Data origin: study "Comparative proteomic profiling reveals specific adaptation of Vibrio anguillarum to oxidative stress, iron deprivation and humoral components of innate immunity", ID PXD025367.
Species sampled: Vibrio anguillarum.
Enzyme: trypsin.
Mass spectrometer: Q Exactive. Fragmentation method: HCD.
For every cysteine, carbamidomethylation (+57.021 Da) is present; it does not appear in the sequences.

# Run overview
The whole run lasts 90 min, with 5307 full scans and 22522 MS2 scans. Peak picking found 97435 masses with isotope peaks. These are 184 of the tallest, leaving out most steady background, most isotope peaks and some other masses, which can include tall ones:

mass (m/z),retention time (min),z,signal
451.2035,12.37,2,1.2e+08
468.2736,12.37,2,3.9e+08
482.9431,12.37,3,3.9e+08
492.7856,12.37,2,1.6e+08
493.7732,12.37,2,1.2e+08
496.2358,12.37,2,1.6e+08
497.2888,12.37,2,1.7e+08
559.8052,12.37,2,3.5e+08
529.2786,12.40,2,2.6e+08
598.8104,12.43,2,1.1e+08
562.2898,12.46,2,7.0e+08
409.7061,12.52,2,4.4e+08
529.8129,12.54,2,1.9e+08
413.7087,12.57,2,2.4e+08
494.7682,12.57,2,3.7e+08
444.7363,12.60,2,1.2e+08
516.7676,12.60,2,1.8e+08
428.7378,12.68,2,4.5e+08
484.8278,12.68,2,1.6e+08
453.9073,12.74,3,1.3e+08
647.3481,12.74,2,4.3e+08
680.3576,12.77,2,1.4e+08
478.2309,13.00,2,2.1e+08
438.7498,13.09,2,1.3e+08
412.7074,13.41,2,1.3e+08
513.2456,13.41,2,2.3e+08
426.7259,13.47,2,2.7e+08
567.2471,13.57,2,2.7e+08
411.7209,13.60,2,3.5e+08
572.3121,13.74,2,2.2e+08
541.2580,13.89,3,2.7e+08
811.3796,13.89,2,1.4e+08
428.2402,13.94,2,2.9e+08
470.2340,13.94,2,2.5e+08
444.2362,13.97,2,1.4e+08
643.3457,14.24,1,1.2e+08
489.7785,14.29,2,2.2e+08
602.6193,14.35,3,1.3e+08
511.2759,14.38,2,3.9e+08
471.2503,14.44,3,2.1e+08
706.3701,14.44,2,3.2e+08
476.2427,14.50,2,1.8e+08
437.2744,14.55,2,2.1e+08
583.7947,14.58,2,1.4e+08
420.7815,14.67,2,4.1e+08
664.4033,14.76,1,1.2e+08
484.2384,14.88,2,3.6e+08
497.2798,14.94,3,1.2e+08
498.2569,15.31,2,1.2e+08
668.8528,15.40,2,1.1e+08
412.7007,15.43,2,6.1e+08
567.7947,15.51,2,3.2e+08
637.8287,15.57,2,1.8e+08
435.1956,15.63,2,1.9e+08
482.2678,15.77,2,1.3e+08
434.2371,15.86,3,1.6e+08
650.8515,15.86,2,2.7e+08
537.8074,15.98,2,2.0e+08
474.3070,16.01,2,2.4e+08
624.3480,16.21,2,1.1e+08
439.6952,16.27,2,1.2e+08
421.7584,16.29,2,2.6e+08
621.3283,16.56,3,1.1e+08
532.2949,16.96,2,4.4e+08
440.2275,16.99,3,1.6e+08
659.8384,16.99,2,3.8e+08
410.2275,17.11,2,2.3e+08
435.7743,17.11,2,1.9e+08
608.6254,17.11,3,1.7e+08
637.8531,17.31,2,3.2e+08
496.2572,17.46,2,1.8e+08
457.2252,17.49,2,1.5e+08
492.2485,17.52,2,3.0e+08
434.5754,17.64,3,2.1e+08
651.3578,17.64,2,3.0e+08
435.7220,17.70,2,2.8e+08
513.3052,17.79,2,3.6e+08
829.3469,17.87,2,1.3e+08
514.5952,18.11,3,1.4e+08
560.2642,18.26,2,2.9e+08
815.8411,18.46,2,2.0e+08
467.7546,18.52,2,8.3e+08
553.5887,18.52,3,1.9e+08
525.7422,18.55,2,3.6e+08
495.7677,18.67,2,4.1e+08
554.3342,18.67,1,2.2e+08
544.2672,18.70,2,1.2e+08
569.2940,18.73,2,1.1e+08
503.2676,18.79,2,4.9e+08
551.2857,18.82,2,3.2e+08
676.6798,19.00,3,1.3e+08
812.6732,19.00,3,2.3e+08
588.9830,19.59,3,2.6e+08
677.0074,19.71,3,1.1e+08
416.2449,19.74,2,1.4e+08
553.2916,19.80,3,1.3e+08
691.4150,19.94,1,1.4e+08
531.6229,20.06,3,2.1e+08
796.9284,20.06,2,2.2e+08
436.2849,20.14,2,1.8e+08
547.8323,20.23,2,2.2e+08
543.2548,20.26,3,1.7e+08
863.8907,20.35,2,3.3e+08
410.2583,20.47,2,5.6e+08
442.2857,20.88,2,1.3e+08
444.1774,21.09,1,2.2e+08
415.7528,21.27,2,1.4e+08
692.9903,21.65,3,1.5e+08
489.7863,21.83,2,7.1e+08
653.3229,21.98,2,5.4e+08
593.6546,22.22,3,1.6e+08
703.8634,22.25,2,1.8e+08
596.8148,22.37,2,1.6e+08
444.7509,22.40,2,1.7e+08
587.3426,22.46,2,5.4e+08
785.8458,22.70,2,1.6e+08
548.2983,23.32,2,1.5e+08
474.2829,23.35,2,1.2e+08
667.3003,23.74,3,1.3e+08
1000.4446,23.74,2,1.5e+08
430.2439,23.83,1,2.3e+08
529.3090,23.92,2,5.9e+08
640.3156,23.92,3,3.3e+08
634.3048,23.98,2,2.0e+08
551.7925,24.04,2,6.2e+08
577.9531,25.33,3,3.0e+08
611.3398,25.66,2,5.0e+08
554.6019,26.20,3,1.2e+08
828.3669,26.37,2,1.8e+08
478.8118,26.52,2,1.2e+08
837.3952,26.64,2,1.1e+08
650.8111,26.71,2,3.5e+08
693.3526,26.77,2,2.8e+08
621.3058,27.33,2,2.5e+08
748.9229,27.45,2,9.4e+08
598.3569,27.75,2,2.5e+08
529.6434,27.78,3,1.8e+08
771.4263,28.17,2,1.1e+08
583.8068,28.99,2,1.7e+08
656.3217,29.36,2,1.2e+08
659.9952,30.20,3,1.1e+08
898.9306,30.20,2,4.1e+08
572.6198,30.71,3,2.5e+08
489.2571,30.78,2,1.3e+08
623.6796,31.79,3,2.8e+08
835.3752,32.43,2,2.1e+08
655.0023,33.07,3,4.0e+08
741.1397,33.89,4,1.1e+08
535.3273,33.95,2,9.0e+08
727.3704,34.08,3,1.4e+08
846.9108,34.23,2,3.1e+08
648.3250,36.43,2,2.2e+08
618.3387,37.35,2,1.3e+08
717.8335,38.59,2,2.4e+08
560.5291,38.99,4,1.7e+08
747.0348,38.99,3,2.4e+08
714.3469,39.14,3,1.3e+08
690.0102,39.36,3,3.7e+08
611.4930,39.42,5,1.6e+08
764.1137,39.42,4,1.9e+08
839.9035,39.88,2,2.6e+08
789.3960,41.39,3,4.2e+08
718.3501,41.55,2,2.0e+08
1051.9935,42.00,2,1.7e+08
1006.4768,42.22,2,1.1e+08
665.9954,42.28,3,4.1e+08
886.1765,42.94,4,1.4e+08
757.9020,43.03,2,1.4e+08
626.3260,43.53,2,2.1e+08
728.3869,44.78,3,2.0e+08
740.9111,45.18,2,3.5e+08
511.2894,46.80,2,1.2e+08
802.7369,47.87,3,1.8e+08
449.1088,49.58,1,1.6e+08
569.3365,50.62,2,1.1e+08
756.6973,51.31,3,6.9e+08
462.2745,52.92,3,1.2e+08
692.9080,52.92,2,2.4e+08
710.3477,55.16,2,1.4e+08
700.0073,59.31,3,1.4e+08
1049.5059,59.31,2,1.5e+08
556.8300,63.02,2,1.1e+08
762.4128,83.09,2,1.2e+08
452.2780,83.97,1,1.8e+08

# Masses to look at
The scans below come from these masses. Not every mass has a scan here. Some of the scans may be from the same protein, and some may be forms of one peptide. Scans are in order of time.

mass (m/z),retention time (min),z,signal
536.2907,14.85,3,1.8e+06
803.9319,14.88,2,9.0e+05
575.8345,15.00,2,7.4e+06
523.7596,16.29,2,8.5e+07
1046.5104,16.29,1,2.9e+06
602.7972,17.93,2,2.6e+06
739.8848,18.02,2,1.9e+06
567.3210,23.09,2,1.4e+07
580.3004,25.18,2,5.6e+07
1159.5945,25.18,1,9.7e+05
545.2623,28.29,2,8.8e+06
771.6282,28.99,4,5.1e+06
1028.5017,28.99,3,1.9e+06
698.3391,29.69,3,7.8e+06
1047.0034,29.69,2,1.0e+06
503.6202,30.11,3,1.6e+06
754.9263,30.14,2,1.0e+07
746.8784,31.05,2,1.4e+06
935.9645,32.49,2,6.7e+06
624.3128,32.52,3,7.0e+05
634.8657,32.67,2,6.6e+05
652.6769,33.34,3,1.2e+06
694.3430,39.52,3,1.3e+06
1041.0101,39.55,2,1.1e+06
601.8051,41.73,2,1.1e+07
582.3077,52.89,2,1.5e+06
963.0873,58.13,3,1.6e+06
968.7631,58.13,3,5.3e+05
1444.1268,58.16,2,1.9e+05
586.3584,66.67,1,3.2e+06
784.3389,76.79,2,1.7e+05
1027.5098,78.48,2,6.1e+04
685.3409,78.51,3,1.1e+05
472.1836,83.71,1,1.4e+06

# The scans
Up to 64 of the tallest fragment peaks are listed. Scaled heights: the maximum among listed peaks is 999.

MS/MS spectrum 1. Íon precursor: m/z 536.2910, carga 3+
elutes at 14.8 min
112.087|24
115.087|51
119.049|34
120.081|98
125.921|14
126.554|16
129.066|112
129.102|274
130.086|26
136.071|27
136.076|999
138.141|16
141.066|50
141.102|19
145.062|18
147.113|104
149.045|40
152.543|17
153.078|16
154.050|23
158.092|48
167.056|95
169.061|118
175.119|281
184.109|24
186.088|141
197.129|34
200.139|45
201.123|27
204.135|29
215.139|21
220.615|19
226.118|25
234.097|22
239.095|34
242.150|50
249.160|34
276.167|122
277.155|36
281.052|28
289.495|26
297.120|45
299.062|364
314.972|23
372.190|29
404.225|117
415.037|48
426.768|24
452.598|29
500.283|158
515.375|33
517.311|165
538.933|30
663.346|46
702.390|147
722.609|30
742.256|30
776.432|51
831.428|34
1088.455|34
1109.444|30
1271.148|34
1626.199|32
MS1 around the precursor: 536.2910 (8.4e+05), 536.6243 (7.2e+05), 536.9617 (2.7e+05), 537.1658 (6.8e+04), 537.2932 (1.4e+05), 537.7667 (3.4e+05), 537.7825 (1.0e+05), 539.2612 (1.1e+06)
Annotated peaks: immonium R-NH3 (112.087), immonium Y (136.076), internal-GS (145.062), y1-NH3 (158.092), y1 (175.119), internal-GQ (186.088), internal-QL (242.150), internal-YI-CO (249.160), y2 (276.167), internal-YI (277.155), internal-GSQV (372.190), y3 (404.225), b5 (500.283), y4 (517.311), b6 (663.346), y6 (702.390), b7 (776.432), y7 (831.428)
Assignment: KGSQVYIEGQLQTR
Reliability: secure, 99%
Close rivals: n/a
Source protein: Single-stranded DNA-binding protein (ERJ77_12715, A0AAW4BFY5)

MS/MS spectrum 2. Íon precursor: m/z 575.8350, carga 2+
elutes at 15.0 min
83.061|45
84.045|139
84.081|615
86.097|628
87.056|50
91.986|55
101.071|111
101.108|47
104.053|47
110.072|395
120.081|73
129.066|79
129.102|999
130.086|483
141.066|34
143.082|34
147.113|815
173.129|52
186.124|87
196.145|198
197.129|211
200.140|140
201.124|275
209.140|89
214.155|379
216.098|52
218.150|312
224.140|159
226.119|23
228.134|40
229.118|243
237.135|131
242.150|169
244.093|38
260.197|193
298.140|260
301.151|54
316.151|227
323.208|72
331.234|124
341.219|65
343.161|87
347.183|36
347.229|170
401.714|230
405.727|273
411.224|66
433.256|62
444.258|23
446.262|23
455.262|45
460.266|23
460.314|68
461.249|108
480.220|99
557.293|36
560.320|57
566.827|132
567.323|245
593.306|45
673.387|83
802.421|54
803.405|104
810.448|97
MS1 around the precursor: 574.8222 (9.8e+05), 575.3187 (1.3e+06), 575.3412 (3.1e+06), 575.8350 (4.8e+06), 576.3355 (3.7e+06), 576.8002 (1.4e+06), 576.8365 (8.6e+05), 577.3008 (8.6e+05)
Annotated peaks: immonium Q-NH3 (84.045), immonium K-NH3 (84.081), immonium L/I (86.097), a1 (101.071), immonium K (101.108), immonium H (110.072), y1-H2O (129.102), y1-NH3 (130.086), y1 (147.113), y2-H2O (200.140), y2-NH3 (201.124), internal-VH-CO (209.140), a2 (214.155), internal-QD-CO (216.098), y2 (218.150), b2-H2O (224.140), internal-VQ (228.134), internal-DI (229.118), internal-VH (237.135), b2 (242.150), internal-QD (244.093), b3-H2O (323.208), y3 (331.234), b3 (341.219), internal-VQD (343.161), b7-H2O^2 (401.714), y7^2 (405.727), y4 (446.262), y8^2 (455.262), b4-H2O (460.266), b4-NH3 (461.249), internal-HVQD (480.220), y5-NH3 (557.293), b5-NH3 (560.320), parent-H2O^2 (566.827), parent-NH3^2 (567.323), y6 (673.387), b7-H2O (802.421), b7-NH3 (803.405), y7 (810.448)
Assignment: QLVHVQDIAK
Reliability: secure, 99%
Close rivals: n/a
Source protein: Flavodoxin (fldA, A0A191W5A5)

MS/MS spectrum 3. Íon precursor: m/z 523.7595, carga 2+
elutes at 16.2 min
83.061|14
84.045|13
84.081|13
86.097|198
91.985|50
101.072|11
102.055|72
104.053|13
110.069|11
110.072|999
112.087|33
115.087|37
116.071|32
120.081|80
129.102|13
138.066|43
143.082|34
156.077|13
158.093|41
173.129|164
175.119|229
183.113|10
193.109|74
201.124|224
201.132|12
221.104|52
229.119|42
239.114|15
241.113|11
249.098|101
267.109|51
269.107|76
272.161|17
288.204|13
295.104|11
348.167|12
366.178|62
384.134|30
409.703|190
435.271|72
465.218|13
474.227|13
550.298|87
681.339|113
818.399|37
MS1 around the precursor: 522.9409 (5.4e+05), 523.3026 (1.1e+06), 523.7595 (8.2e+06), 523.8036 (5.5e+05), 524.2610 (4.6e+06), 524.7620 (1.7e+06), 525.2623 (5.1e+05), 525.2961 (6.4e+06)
Annotated peaks: immonium E-H2O (84.045), immonium L/I (86.097), immonium E (102.055), immonium M (104.053), immonium H (110.072), immonium R-NH3 (112.087), immonium F (120.081), y1-NH3 (158.093), y1 (175.119), a2 (201.124), b2 (229.119), internal-EH-CO (239.114), internal-HM-CO (241.113), internal-EH-H2O (249.098), internal-EH (267.109), internal-HM (269.107), y2 (288.204), b3-H2O (348.167), b3 (366.178), internal-HMD (384.134), y6^2 (409.703), y3 (435.271), y7-H2O^2 (465.218), y7^2 (474.227), y4 (550.298), y5 (681.339), y6 (818.399)
Assignment: VEHMDFIR
Reliability: secure, 99%
Close rivals: n/a
Source protein: Large ribosomal subunit protein bL25 (rplY, A0ABD4QQH2)

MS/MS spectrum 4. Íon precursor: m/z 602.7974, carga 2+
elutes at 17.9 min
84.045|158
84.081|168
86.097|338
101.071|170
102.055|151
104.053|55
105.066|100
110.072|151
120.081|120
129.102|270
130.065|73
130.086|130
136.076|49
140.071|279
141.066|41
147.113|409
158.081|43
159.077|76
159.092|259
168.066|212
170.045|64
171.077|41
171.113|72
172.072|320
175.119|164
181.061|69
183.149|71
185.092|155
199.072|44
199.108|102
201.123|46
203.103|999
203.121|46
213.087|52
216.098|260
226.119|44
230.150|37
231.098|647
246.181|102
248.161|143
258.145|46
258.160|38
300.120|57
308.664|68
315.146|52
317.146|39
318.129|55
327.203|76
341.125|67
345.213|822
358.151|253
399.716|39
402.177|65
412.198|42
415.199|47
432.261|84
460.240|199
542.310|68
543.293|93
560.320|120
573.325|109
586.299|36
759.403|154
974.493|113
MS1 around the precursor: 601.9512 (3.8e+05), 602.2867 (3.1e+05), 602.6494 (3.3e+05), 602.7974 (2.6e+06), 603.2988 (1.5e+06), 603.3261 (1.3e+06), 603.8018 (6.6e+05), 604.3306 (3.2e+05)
Annotated peaks: immonium E-H2O (84.045), immonium K-NH3 (84.081), immonium L/I (86.097), immonium Q (101.071), immonium E (102.055), y1-H2O (129.102), y1-NH3 (130.086), y1 (147.113), immonium W (159.092), internal-PT-CO (171.113), internal-PT (199.108), a2 (203.103), b2-H2O (213.087), internal-SQ (216.098), y2-H2O (230.150), b2 (231.098), y2 (248.161), b3-H2O (300.120), internal-QW (315.146), b3 (318.129), y3-H2O (327.203), y3 (345.213), internal-SQW (402.177), internal-WID (415.199), y4 (460.240), y5 (573.325), y6 (759.403), y8 (974.493)
Assignment: TESQWIDPTK
Reliability: secure, 99%
Close rivals: n/a
Source protein: Protein-export membrane protein SecG (secG, A0ABD4QRM6)

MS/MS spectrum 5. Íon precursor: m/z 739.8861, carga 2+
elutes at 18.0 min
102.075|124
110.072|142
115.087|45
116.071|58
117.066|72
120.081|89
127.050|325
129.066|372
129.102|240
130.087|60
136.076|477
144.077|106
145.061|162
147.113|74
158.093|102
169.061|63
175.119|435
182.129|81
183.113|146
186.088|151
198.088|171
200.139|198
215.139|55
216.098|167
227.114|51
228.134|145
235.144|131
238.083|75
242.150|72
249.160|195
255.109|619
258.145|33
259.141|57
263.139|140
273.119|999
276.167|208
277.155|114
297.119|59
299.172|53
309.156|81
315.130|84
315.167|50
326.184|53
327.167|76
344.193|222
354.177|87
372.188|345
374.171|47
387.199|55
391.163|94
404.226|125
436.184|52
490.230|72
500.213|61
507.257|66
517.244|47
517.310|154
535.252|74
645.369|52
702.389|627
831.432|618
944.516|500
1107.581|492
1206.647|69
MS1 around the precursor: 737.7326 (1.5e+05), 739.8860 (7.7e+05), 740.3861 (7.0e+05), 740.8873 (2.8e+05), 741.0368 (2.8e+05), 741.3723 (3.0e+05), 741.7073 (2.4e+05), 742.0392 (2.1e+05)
Relative to scan 1, this peptide measures about 128.09 Da lighter. Shared peaks include scan 1's y1, y2, y3, y4, y6 and y7. Shifted by that mass: that scan's b5 to 372.188 (b4 here), b6 to 535.252 (b5 here).
Annotated peaks: a2 (117.066), b2-H2O (127.050), immonium Y (136.076), b2 (145.061), y1-NH3 (158.093), y1 (175.119), internal-GQ (186.088), internal-SQ-H2O (198.088), internal-QV-CO (200.139), internal-SQ (216.098), internal-QV (228.134), internal-VY-CO (235.144), internal-QL (242.150), internal-YI-CO (249.160), b3-H2O (255.109), y2-NH3 (259.141), internal-VY (263.139), b3 (273.119), y2 (276.167), internal-YI (277.155), internal-EGQ-H2O (297.119), internal-GQL (299.172), internal-EGQ (315.130), internal-SQV (315.167), a4 (344.193), b4-H2O (354.177), b4 (372.188), y3-NH3 (387.199), y3 (404.226), a5 (507.257), b5-H2O (517.244), y4 (517.310), b5 (535.252), y5 (645.369), y6 (702.389), y7 (831.432), y8 (944.516), y9 (1107.581), y10 (1206.647)
Assignment: GSQVYIEGQLQTR
Reliability: secure, 99%
Close rivals: n/a
Source protein: Single-stranded DNA-binding protein (ERJ77_12715, A0AAW4BFY5)

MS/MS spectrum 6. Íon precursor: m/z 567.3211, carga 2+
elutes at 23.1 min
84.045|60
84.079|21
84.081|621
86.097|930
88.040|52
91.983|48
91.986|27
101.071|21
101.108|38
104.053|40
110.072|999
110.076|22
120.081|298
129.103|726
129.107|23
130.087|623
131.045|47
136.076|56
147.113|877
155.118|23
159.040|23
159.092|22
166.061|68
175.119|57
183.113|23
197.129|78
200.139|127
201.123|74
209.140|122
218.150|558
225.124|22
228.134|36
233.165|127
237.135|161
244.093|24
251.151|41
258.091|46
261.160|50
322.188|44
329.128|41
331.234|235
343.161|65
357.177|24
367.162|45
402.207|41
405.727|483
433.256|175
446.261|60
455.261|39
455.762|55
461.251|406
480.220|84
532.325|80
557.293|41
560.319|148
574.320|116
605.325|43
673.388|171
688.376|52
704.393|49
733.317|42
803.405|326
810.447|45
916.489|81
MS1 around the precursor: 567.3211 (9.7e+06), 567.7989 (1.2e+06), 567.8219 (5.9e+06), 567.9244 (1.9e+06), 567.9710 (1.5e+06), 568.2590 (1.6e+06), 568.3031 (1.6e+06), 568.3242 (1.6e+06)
Against scan 2, the neutral mass is about 17.03 Da lighter. Recurring here: scan 2's y1, y2, y3, y4, y6, y7, y7^2 and y8^2. Shifted by that mass: that scan's b2 to 225.124.
Annotated peaks: a1 (84.045), immonium K-NH3 (84.081), immonium L/I (86.097), immonium D (88.040), immonium Q (101.071), immonium K (101.108), immonium H (110.072), y1-H2O (129.103), y1-NH3 (130.087), y1 (147.113), a2 (197.129), y2-H2O (200.139), y2-NH3 (201.123), internal-VH-CO (209.140), y2 (218.150), b2 (225.124), internal-VQ (228.134), internal-VH (237.135), internal-QD (244.093), y3 (331.234), internal-VQD (343.161), internal-QDI (357.177), b7^2 (402.207), y7^2 (405.727), a4 (433.256), y4 (446.261), y8^2 (455.261), b4 (461.251), internal-HVQD (480.220), a5 (532.325), y5-NH3 (557.293), b5 (560.319), y5 (574.320), y6 (673.388), b6 (688.376), b7 (803.405), y7 (810.447), b8 (916.489)
Assignment: [Gln->pyro-Glu]-QLVHVQDIAK
Reliability: secure, 99%
Close rivals: n/a
Source protein: Flavodoxin (fldA, A0A191W5A5)

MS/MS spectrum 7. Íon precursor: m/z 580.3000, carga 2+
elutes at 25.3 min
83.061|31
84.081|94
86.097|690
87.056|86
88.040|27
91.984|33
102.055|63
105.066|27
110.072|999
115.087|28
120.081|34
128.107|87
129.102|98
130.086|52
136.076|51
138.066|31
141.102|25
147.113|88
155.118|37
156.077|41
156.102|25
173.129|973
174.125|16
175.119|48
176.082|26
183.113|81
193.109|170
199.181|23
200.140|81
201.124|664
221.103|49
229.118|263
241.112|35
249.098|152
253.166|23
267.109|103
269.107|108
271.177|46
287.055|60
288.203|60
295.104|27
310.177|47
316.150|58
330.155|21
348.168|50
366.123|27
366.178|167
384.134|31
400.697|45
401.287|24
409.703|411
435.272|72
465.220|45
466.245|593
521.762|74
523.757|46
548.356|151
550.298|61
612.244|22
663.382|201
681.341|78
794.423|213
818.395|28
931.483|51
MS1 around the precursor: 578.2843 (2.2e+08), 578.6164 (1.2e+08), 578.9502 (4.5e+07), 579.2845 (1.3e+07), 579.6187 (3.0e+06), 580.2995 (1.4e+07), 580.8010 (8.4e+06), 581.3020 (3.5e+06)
Relative to scan 3, the neutral mass is about 113.08 Da heavier. Recurring here: that scan's b2 and b3. Moved by the same mass: that scan's y1 to 288.203 (y2 here), y2 to 401.287 (y3 here), y3 to 548.356 (y4 here), y4 to 663.382 (y5 here), y5 to 794.423 (y6 here).
Annotated peaks: immonium L/I (86.097), immonium D (88.040), immonium E (102.055), immonium H (110.072), immonium F (120.081), a2 (201.124), b2 (229.118), internal-HM-CO (241.112), internal-EH-H2O (249.098), internal-EH (267.109), internal-HM (269.107), y2-NH3 (271.177), y2 (288.203), b3-H2O (348.168), b3 (366.178), internal-HMD (384.134), y3 (401.287), y7^2 (466.245), y8-H2O^2 (521.762), y4 (548.356), b5 (612.244), y5 (663.382), y6 (794.423), y7 (931.483)
Assignment: VEHMDFIRI
Reliability: secure, 99%
Close rivals: n/a
Source protein: Large ribosomal subunit protein bL25 (rplY, A0ABD4QQH2)

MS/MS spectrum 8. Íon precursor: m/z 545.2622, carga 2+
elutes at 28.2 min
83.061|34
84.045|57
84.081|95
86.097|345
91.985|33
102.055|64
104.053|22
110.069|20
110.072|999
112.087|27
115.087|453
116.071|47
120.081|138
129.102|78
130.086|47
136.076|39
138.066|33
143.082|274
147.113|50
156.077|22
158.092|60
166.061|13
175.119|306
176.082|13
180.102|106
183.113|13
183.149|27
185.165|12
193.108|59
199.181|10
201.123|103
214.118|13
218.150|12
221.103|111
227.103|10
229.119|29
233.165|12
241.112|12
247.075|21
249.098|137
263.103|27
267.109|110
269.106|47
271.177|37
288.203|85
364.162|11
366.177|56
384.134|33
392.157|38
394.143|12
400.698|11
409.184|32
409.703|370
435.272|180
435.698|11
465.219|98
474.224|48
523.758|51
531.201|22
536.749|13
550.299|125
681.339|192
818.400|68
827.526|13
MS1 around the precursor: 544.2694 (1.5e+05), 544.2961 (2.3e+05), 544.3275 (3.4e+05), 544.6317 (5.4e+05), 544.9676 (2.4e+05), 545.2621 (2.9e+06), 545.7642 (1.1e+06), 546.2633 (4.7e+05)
Compared with scan 3, the neutral mass is about 43.01 Da heavier. Recurring here: scan 3's y1, y2, y3, y4, y5, y6, y6^2 and y7^2. Shifted by that mass: that scan's b3 to 409.184.
Annotated peaks: immonium E-H2O (84.045), immonium L/I (86.097), immonium E (102.055), immonium M (104.053), immonium H (110.072), immonium R-NH3 (112.087), a1 (115.087), immonium F (120.081), b1 (143.082), y1-NH3 (158.092), y1 (175.119), internal-HM-CO (241.112), internal-MD (247.075), internal-EH-H2O (249.098), internal-DF (263.103), internal-EH (267.109), internal-HM (269.106), y2-NH3 (271.177), y2 (288.203), internal-HMD (384.134), internal-MDF (394.143), y6-H2O^2 (400.698), b3 (409.184), y6^2 (409.703), y3 (435.272), y7-H2O^2 (465.219), y7^2 (474.224), internal-HMDF (531.201), parent-NH3^2 (536.749), y4 (550.299), y5 (681.339), y6 (818.400)
Assignment: [Carbamyl]-VEHMDFIR
Reliability: probable, 90%
Close rivals: n/a
Source protein: Large ribosomal subunit protein bL25 (rplY, A0ABD4QQH2)

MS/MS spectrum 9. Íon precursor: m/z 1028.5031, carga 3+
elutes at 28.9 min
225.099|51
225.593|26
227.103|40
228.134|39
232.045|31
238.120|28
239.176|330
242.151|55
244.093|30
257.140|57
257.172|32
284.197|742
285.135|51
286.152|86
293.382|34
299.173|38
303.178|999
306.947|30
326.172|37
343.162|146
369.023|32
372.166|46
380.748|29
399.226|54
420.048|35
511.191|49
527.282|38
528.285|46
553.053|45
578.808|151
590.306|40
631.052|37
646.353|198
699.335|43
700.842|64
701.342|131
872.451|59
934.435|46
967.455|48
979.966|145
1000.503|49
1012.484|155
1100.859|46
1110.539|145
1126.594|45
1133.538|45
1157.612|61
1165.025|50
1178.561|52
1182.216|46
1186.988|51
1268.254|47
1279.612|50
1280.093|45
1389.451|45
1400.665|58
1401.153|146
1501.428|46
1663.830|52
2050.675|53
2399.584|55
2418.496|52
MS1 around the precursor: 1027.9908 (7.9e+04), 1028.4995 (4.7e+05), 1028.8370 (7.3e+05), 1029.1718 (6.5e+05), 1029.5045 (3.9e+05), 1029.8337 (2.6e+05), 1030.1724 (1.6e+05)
Annotated peaks: internal-SH (225.099), internal-PE (227.103), internal-VAG (228.134), internal-AGD (244.093), internal-HF-CO (257.140), b3 (284.197), internal-HF (285.135), y2-NH3 (286.152), y2 (303.178), internal-VAGD (343.162), internal-SHF (372.166), b6 (527.282), y9^2 (578.808), y5 (646.353), y11^2 (700.842), y7 (872.451), y16^2 (979.966), y8 (1000.503), b10 (1012.484), y19^2 (1178.561), y11 (1400.665)
Assignment: ALVAGDNSHFIGLCIDEDRQPELTEQR
Reliability: probable, 90%
Close rivals: n/a
Source protein: Flavodoxin (fldA, A0A191W5A5)

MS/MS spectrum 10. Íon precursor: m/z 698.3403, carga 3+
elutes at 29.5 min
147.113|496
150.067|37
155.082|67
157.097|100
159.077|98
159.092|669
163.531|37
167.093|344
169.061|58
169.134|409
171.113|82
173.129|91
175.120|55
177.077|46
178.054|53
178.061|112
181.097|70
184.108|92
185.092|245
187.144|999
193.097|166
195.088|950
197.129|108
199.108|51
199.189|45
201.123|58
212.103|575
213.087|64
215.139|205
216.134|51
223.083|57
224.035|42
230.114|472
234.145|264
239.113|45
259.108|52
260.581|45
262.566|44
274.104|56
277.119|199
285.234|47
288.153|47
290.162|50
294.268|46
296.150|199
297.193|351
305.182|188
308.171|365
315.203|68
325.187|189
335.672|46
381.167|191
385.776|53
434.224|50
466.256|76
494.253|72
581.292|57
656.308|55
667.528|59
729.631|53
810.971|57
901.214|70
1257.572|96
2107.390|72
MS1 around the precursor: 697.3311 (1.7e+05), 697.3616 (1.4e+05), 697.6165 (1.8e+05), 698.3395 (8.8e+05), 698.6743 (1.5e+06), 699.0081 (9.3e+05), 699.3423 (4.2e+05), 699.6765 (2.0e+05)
Annotated peaks: y1 (147.113), immonium W (159.092), b3-H2O (212.103), y2-H2O (216.134), b3 (230.114), y2 (234.145), y3-NH3 (288.153), y3 (305.182), internal-IGH (308.171), b4-H2O (325.187), internal-GHW (381.167), y4 (434.224), internal-IGHW (494.253), y5 (581.292), y11 (1257.572)
Assignment: GATIIGHWPTEGYEFEASK
Reliability: probable, 90%
Close rivals: n/a
Source protein: Flavodoxin (fldA, A0A191W5A5)

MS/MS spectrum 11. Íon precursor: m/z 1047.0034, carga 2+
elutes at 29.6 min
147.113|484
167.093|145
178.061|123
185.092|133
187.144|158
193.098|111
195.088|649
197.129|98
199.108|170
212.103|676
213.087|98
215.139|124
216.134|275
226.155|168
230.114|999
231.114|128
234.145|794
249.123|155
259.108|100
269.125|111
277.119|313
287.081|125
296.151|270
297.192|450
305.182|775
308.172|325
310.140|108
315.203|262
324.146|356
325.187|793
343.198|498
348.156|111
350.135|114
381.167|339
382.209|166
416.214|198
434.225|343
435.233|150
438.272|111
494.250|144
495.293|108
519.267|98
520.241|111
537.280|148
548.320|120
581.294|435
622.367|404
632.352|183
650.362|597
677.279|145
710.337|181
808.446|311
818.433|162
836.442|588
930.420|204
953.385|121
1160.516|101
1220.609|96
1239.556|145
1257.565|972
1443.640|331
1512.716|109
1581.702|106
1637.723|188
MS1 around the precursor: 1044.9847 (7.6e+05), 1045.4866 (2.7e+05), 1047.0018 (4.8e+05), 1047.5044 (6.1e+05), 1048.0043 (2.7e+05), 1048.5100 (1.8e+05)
The same neutral mass as scan 10, at another charge and at about the same time. Shared peaks include that scan's b3, y1, y2, y3, y4, y5 and y11.
Annotated peaks: y1 (147.113), internal-GH-CO (167.093), internal-TI-CO (187.144), internal-GH (195.088), internal-TI-H2O (197.129), internal-PT (199.108), b3-H2O (212.103), internal-TI (215.139), y2-H2O (216.134), b3 (230.114), y2 (234.145), internal-EF-CO (249.123), internal-EF-H2O (259.108), internal-EF (277.119), internal-HW-CO (296.151), y3 (305.182), internal-IGH (308.172), a4 (315.203), internal-HW (324.146), b4-H2O (325.187), b4 (343.198), internal-FEA (348.156), internal-EGY (350.135), internal-GHW (381.167), y4-H2O (416.214), y4 (434.225), b5-H2O (438.272), internal-IGHW (494.250), b6-H2O (495.293), y5 (581.294), a7 (622.367), b7-H2O (632.352), b7 (650.362), internal-PTEGYE (677.279), y6 (710.337), a8 (808.446), b8-H2O (818.433), b8 (836.442), y8 (930.420), y10 (1160.516), b12 (1220.609), y11-H2O (1239.556), y11 (1257.565), y12 (1443.640), b14 (1512.716), y14 (1637.723)
Assignment: GATIIGHWPTEGYEFEASK
Reliability: secure, 99%
Close rivals: n/a
Source protein: Flavodoxin (fldA, A0A191W5A5)

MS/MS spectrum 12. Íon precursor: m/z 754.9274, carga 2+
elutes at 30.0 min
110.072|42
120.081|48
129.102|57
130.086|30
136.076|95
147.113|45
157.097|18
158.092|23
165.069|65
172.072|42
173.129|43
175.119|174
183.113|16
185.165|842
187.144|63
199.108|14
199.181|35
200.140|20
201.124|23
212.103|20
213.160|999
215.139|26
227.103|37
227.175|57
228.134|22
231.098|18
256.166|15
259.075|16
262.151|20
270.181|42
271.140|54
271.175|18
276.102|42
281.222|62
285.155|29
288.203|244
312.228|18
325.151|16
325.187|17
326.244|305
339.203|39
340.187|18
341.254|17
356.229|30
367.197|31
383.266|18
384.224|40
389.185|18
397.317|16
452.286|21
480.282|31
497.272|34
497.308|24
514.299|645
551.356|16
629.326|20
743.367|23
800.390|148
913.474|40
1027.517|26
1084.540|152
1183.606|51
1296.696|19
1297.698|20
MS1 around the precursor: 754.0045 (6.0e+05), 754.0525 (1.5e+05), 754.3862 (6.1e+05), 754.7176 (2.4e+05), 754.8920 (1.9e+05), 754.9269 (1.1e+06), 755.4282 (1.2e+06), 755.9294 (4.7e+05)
Annotated peaks: internal-VG-CO (129.102), internal-VG (157.097), y1-NH3 (158.092), internal-GN (172.072), y1 (175.119), a2 (185.165), internal-PE-CO (199.108), internal-IL-CO (199.181), internal-NL-CO (200.140), b2 (213.160), internal-PE (227.103), internal-IL (227.175), internal-NL (228.134), internal-LVG (270.181), internal-VGN (271.140), y2-NH3 (271.175), internal-GNL (285.155), y2 (288.203), b3 (326.244), internal-PEI (340.187), internal-ILVG (383.266), internal-LVGN (384.224), y4-NH3 (497.272), y4 (514.299), y5 (629.326), y6 (743.367), y7 (800.390), y8 (913.474), y9 (1027.517), y10 (1084.540), y11 (1183.606), y12 (1296.696), y12 isotope (1297.698)
Assignment: VILVGNLGNDPEIR
Reliability: secure, 99%
Close rivals: n/a
Source protein: Single-stranded DNA-binding protein (ERJ77_12715, A0AAW4BFY5)

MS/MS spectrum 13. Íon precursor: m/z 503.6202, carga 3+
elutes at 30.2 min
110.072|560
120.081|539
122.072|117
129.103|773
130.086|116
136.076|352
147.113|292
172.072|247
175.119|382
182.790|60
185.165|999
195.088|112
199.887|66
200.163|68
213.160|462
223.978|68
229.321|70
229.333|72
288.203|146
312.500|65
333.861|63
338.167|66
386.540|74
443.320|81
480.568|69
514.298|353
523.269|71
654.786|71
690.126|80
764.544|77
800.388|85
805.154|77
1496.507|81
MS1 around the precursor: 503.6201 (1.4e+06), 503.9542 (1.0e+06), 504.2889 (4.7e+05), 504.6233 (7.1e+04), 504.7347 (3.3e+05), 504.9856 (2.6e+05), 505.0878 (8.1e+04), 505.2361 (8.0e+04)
Same neutral mass as scan 12, at another charge and at about the same time. The peaks in common include scan 12's b2, y1, y2, y4 and y7.
Annotated peaks: y1 (175.119), a2 (185.165), b2 (213.160), y2 (288.203), y4 (514.298), y7 (800.388)
Assignment: VILVGNLGNDPEIR
Reliability: probable, 90%
Close rivals: n/a
Source protein: Single-stranded DNA-binding protein (ERJ77_12715, A0AAW4BFY5)

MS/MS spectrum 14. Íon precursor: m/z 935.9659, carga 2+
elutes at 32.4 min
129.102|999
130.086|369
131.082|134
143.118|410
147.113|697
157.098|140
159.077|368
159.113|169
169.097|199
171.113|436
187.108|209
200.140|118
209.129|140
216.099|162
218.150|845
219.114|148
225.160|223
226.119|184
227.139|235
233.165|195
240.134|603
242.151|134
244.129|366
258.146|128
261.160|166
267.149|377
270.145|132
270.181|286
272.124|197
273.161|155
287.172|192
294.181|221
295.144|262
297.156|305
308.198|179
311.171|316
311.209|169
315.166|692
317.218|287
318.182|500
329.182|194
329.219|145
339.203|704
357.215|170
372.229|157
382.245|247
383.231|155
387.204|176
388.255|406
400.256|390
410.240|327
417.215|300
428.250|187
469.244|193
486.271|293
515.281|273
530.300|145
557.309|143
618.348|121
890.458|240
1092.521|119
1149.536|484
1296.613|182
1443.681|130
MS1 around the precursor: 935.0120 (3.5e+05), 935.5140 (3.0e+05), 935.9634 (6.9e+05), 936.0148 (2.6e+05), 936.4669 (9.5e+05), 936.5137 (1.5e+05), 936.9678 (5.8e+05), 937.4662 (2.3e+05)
Annotated peaks: y1-H2O (129.102), y1-NH3 (130.086), a2 (131.082), y1 (147.113), b2 (159.077), y2-H2O (200.140), y2 (218.150), internal-SVG-H2O (226.119), b3-H2O (240.134), internal-AVA (242.151), internal-SVG (244.129), b3 (258.146), internal-VGL (270.181), a4 (287.172), b4-H2O (297.156), b4 (315.166), y3 (317.218), internal-GLF (318.182), internal-SVGL (357.215), y4 (388.255), a5 (400.256), b5-H2O (410.240), b5 (428.250), b6-H2O (557.309), y6 (618.348), y9 (890.458), y11 (1092.521), y12 (1149.536), y13 (1296.613), y14 (1443.681)
Assignment: ASVGLFFGSDTGNTEAVAK
Reliability: secure, 99%
Close rivals: n/a
Source protein: Flavodoxin (fldA, A0A191W5A5)

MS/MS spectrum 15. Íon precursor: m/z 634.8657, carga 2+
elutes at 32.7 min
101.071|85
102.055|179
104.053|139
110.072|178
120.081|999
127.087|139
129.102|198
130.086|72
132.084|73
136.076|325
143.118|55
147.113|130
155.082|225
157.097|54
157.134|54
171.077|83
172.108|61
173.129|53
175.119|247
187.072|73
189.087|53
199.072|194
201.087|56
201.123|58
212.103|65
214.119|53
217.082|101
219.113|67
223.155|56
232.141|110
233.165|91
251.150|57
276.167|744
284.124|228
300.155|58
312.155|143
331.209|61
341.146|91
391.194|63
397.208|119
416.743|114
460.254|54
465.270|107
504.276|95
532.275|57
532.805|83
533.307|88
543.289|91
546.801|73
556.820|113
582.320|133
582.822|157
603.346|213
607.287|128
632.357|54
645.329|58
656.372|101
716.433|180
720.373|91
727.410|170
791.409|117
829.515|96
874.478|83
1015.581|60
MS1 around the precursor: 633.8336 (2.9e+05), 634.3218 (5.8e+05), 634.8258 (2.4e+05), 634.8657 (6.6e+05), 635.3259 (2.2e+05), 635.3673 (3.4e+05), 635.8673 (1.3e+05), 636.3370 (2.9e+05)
Annotated peaks: immonium E (102.055), a2 (129.102), b2 (157.097), y1 (175.119), internal-GPG (212.103), y2 (276.167), internal-PGE (284.124), internal-GEL (300.155), internal-GPGE (341.146), y3 (391.194), internal-PGEL (397.208), y4 (504.276), y10^2 (556.820), y5 (603.346), y6 (716.433), y7 (829.515), y9 (1015.581)
Assignment: VGPGELLVIDTR
Reliability: secure, 99%
Close rivals: n/a
Source protein: Glutamate synthase large subunit (EAY46_05670, A0ABR9Z2V6)

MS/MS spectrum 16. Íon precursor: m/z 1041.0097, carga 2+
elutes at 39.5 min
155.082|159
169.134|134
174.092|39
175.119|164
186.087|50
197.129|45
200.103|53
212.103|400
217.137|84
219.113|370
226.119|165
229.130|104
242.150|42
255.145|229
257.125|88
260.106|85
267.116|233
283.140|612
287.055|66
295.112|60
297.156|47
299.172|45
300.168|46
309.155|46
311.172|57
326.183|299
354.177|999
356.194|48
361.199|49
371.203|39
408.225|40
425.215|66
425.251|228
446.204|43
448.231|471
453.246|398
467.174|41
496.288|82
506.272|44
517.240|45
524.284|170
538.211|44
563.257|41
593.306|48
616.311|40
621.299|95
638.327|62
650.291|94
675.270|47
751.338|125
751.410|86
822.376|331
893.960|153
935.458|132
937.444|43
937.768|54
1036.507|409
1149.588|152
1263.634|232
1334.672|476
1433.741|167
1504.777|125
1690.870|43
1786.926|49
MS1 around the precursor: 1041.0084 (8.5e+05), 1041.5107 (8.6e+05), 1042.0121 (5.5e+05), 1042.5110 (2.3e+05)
Annotated peaks: y1 (175.119), internal-GGA (186.087), internal-GAA (200.103), internal-PGG (212.103), internal-AAV (242.150), internal-GGAA (257.125), a2 (267.116), internal-PGGA (283.140), b2 (295.112), internal-ANI (299.172), internal-PGGAA (354.177), internal-AVAN (356.194), y2 (361.199), y3 (448.231), internal-PGGAAV (453.246), y4 (563.257), y5 (650.291), y6 (751.338), y7 (822.376), y18^2 (893.960), y8 (935.458), y9 (1036.507), y10 (1149.588), y11 (1263.634), y12 (1334.672), y13 (1433.741), y14 (1504.777)
Assignment: YMPGGAAVANITIATSDSWR
Reliability: secure, 99%
Close rivals: n/a
Source protein: Single-stranded DNA-binding protein (ERJ77_12715, A0AAW4BFY5)

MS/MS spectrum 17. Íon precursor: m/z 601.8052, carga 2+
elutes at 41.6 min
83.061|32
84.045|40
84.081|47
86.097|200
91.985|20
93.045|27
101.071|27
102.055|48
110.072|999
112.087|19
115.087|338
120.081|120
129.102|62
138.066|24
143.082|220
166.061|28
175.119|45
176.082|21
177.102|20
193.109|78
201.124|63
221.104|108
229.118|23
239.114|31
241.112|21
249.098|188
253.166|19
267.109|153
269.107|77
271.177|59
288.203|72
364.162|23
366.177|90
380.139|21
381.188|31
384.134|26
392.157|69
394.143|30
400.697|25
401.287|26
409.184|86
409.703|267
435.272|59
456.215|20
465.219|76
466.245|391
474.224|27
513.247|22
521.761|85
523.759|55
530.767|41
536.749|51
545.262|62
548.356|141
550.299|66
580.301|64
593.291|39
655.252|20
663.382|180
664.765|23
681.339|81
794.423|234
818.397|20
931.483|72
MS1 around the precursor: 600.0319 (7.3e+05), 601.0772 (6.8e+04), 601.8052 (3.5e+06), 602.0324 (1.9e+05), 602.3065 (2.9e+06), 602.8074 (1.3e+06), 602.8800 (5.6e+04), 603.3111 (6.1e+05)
Relative to scan 7, the neutral mass is about 43.01 Da heavier. The peaks in common include scan 7's y2, y3, y4, y5, y6, y7 and y7^2. Moved by the same mass: that scan's b3 to 409.184, b5 to 655.252.
Annotated peaks: immonium E-H2O (84.045), immonium L/I (86.097), immonium E (102.055), immonium H (110.072), immonium R-NH3 (112.087), a1 (115.087), immonium F (120.081), b1 (143.082), internal-EH-CO (239.114), internal-HM-CO (241.112), internal-EH-H2O (249.098), internal-EH (267.109), internal-HM (269.107), y2-NH3 (271.177), y2 (288.203), a3 (381.188), internal-HMD (384.134), internal-MDF (394.143), y3 (401.287), b3 (409.184), y7^2 (466.245), y8-H2O^2 (521.761), y8^2 (530.767), y4 (548.356), parent-NH3^2 (593.291), b5 (655.252), y5 (663.382), y6 (794.423), y7 (931.483)
Assignment: [Carbamyl]-VEHMDFIRI
Reliability: probable, 85%
Close rivals: other [outside chance, 15%]
Source protein: Large ribosomal subunit protein bL25 (rplY, A0ABD4QQH2)

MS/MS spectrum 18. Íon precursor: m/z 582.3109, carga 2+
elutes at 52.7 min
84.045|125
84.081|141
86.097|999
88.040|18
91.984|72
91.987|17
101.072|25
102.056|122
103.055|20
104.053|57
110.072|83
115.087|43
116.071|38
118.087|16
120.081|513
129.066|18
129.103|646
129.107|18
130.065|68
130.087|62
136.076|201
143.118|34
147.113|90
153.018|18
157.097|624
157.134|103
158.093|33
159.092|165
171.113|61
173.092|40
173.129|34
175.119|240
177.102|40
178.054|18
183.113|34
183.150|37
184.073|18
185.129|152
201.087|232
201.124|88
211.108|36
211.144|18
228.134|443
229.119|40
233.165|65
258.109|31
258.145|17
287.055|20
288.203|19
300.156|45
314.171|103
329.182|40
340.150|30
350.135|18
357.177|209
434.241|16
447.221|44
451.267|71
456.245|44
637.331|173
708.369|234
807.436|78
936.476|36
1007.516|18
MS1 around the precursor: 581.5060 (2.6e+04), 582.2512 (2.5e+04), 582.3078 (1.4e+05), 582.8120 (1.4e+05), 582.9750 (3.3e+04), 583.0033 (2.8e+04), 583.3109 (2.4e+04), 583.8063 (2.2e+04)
Annotated peaks: immonium E-H2O (84.045), immonium L/I (86.097), internal-AG-CO (101.072), immonium E (102.056), internal-AG (129.066), a1 (129.103), immonium Y (136.076), internal-VA-CO (143.118), b1 (157.097), y1-NH3 (158.093), internal-VA (171.113), internal-AE-CO (173.092), y1 (175.119), internal-AE (201.087), internal-EV-CO (201.124), internal-EV-H2O (211.108), b2 (228.134), internal-EV (229.119), internal-AGE (258.109), y2 (288.203), internal-AEV (300.156), a3 (329.182), internal-GEY (350.135), b3 (357.177), y3-NH3 (434.241), y3 (451.267), b4 (456.245), y5 (637.331), y6 (708.369), y7 (807.436), y8 (936.476), y9 (1007.516)
Assignment: [Carbamyl]-LAEVAGEYLR
Reliability: probable, 90%
Close rivals: n/a
Source protein: Single-stranded DNA-binding protein (ERJ77_12715, A0AAW4BFY5)

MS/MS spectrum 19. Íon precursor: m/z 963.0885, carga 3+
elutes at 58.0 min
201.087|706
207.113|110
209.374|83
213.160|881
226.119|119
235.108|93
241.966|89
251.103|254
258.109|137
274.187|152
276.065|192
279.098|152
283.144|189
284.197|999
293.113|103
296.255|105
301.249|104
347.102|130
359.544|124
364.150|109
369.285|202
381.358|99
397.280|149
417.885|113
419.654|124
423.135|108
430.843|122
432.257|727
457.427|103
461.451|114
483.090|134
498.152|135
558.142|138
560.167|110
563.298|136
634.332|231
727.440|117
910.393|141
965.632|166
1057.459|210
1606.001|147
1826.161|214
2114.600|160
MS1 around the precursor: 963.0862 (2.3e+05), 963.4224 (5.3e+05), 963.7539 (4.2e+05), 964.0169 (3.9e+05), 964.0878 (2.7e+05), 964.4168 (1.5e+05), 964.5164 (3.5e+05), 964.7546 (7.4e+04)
Annotated peaks: b2 (213.160), y2 (274.187), b3 (284.197), internal-CDA (347.102), internal-YAE (364.150), a4 (369.285), b4 (397.280), internal-FCD (423.135), y4 (432.257), y5 (563.298), y6 (634.332)
Assignment: LVAIFGCGDQEDYAEYFCDAMGTVR
Reliability: probable, 90%
Close rivals: n/a
Source protein: Flavodoxin (fldA, A0A191W5A5)

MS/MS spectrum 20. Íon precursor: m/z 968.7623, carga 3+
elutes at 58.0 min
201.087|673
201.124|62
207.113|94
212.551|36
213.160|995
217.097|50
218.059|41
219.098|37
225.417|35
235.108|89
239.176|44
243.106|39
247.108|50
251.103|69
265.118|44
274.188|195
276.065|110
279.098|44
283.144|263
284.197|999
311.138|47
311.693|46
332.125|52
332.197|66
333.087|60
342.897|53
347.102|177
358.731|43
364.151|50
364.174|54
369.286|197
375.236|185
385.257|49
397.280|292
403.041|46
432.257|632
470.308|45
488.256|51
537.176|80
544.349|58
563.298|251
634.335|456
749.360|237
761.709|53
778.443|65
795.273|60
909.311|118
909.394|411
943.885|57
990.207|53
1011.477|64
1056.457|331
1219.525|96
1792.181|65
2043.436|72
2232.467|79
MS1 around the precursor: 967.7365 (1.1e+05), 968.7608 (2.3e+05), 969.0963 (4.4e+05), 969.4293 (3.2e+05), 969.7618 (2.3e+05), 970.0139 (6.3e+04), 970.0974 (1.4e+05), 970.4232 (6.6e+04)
Annotated peaks: b2 (213.160), y2 (274.188), b3 (284.197), internal-AIF (332.197), internal-CGD (333.087), internal-CDA (347.102), internal-YAE (364.151), a4 (369.286), y3 (375.236), b4 (397.280), y4 (432.257), b5 (544.349)
Assignment: LVAIFGCGDQEDYAEYFCDAM[Oxidation]GTVR as its M+1 isotope
Reliability: probable, 85%
Close rivals: other [outside chance, 15%]
Source protein: Flavodoxin (fldA, A0A191W5A5)

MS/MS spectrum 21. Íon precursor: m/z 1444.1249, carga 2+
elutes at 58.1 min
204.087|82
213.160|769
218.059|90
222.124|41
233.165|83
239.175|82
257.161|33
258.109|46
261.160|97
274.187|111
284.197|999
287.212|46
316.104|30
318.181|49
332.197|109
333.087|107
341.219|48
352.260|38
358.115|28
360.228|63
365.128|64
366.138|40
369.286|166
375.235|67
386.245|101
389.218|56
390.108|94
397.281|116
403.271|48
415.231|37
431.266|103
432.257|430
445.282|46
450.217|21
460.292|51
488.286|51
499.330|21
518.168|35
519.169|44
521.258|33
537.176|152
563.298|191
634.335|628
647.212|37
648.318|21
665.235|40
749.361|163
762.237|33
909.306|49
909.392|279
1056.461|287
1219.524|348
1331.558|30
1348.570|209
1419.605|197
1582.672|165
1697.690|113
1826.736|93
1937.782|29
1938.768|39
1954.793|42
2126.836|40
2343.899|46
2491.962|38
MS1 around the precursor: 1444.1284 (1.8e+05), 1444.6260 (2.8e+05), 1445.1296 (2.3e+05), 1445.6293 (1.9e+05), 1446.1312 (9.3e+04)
The same neutral mass as scan 19, at another charge and at about the same time. Shared peaks include scan 19's b2, b3, b4, y2, y4, y5 and y6.
Annotated peaks: b2 (213.160), internal-GC (218.059), internal-IF-CO (233.165), y2-NH3 (257.161), internal-QE (258.109), internal-IF (261.160), y2 (274.187), b3 (284.197), internal-IFG (318.181), internal-AIF (332.197), internal-CGD (333.087), internal-FGC (365.128), a4 (369.286), y3 (375.235), internal-AIFG (389.218), internal-GCGD (390.108), b4 (397.281), y4-NH3 (415.231), internal-VAIF (431.266), y4 (432.257), y5 (563.298), y6 (634.335), y7 (749.361), y8 (909.392), y9 (1056.461), y10 (1219.524), y11 (1348.570), y12 (1419.605), y13 (1582.672), y14 (1697.690), y15 (1826.736), y16-NH3 (1937.782), y16 (1954.793), y18 (2126.836), y20 (2343.899)
Assignment: LVAIFGCGDQEDYAEYFCDAMGTVR
Reliability: secure, 99%
Close rivals: n/a
Source protein: Flavodoxin (fldA, A0A191W5A5)

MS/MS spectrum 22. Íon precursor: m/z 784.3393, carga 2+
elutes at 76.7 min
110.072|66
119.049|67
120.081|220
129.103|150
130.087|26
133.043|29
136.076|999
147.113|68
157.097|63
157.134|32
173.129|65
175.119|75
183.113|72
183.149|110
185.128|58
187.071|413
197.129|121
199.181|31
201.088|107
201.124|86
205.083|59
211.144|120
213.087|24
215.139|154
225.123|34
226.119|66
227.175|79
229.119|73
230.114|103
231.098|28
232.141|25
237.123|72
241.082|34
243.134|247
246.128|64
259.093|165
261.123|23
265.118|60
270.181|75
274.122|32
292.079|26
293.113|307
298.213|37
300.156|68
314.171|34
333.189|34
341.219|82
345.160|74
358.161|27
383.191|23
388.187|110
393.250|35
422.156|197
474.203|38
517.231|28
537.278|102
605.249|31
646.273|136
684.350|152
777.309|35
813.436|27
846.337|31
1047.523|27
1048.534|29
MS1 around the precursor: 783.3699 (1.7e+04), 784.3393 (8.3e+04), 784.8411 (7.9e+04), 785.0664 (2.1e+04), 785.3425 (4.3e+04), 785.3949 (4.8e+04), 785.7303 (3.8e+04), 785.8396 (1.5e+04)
Annotated peaks: immonium C(cam) (133.043), immonium Y (136.076), y2-H2O (187.071), a2 (197.129), y2 (205.083), b2 (225.123), y3-H2O (300.156), internal-LAE (314.171), internal-CLA (345.160), b3 (388.187), internal-YEE (422.156), internal-CLAE (474.203), b4 (517.231), b5 (646.273), b6 (777.309)
Assignment: [Gln->pyro-Glu]-QIYEEMCLAELEG
Reliability: favoured, 75%
Close rivals: other [outside chance, 25%]
Source protein: Flavodoxin (fldA, A0A191W5A5), if the peptide is right

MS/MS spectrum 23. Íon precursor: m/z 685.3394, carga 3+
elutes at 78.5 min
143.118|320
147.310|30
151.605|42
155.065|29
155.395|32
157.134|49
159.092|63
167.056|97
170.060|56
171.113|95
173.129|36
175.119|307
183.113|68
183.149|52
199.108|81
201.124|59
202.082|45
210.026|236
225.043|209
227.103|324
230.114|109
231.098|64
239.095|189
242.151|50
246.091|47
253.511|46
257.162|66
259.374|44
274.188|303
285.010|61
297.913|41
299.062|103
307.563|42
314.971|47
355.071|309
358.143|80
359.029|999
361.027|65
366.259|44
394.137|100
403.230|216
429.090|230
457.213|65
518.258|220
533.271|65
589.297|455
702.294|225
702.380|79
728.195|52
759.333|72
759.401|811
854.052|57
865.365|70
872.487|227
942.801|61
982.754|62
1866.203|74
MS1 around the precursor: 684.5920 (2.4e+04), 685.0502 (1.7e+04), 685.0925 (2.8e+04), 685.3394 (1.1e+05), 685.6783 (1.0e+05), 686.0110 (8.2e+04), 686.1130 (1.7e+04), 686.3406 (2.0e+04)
Annotated peaks: a2 (143.118), b2 (171.113), y1 (175.119), internal-GLA (242.151), y2-NH3 (257.162), y2 (274.188), internal-PEM (358.143), y3 (403.230), internal-PEMV (457.213), y4 (518.258), y5 (589.297), internal-PEMVMN (702.294), y6 (702.380), y7 (759.401), y8 (872.487)
Assignment: GLPEMVMNYFIGLADEVR
Reliability: probable, 90%
Close rivals: n/a
Source protein: Glutamate synthase large subunit (EAY46_05670, A0ABR9Z2V6)

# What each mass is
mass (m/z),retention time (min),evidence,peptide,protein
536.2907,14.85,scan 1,KGSQVYIEGQLQTR,Single-stranded DNA-binding protein (A0AAW4BFY5)
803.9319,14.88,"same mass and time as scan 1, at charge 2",KGSQVYIEGQLQTR,Single-stranded DNA-binding protein (A0AAW4BFY5)
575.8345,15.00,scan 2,QLVHVQDIAK,fldA
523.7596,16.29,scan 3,VEHMDFIR,rplY
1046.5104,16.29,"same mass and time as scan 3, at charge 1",VEHMDFIR,rplY
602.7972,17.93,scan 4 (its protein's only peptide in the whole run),TESQWIDPTK,secG (rests on one peptide)
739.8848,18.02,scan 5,GSQVYIEGQLQTR,Single-stranded DNA-binding protein (A0AAW4BFY5)
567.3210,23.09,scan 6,[Gln->pyro-Glu]-QLVHVQDIAK,fldA
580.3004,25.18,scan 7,VEHMDFIRI,rplY
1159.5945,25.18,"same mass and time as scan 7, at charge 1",VEHMDFIRI,rplY
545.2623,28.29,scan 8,[Carbamyl]-VEHMDFIR,rplY
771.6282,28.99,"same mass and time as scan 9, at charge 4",ALVAGDNSHFIGLCIDEDRQPELTEQR,fldA
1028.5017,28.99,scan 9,ALVAGDNSHFIGLCIDEDRQPELTEQR,fldA
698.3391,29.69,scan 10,GATIIGHWPTEGYEFEASK,fldA
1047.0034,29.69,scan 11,GATIIGHWPTEGYEFEASK,fldA
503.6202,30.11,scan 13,VILVGNLGNDPEIR,Single-stranded DNA-binding protein (A0AAW4BFY5)
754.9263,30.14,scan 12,VILVGNLGNDPEIR,Single-stranded DNA-binding protein (A0AAW4BFY5)
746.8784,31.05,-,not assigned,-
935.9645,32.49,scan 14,ASVGLFFGSDTGNTEAVAK,fldA
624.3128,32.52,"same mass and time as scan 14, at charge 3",ASVGLFFGSDTGNTEAVAK,fldA
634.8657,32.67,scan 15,VGPGELLVIDTR,Glutamate synthase large subunit (A0ABR9Z2V6)
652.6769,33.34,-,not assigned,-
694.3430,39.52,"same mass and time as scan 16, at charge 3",YMPGGAAVANITIATSDSWR,Single-stranded DNA-binding protein (A0AAW4BFY5)
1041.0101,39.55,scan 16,YMPGGAAVANITIATSDSWR,Single-stranded DNA-binding protein (A0AAW4BFY5)
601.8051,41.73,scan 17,[Carbamyl]-VEHMDFIRI,rplY
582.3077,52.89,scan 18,[Carbamyl]-LAEVAGEYLR,Single-stranded DNA-binding protein (A0AAW4BFY5)
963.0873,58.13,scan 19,LVAIFGCGDQEDYAEYFCDAMGTVR,fldA
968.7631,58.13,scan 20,LVAIFGCGDQEDYAEYFCDAM[Oxidation]GTVR as its M+1 isotope,fldA
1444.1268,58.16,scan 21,LVAIFGCGDQEDYAEYFCDAMGTVR,fldA
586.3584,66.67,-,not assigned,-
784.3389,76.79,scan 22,[Gln->pyro-Glu]-QIYEEMCLAELEG (uncertain),"fldA, if the peptide is right"
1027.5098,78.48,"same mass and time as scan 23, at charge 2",GLPEMVMNYFIGLADEVR,Glutamate synthase large subunit (A0ABR9Z2V6)
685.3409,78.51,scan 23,GLPEMVMNYFIGLADEVR,Glutamate synthase large subunit (A0ABR9Z2V6)
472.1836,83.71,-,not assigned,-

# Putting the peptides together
- Scans 1, 5, 12, 13, 16 and 18: 5 peptides of Single-stranded DNA-binding protein (ERJ77_12715, A0AAW4BFY5). These scans cover residues 9-42 and 64-87 of its 179 residues.
- Scans 2, 6, 9, 10, 11, 14, 19, 20 and 21: 5 peptides of Flavodoxin (fldA, A0A191W5A5). These scans cover residues 2-20, 29-38, 82-106 and 113-158 of its 177 residues. Scan 22 may belong here too.
- Scans 3, 7, 8 and 17: 2 peptides of Large ribosomal subunit protein bL25 (rplY, A0ABD4QQH2). These scans cover residues 84-92 of its 92 residues.
- Scans 15 and 23: 2 peptides of Glutamate synthase large subunit (EAY46_05670, A0ABR9Z2V6). These scans cover residues 397-408 and 1137-1154 of its 1492 residues.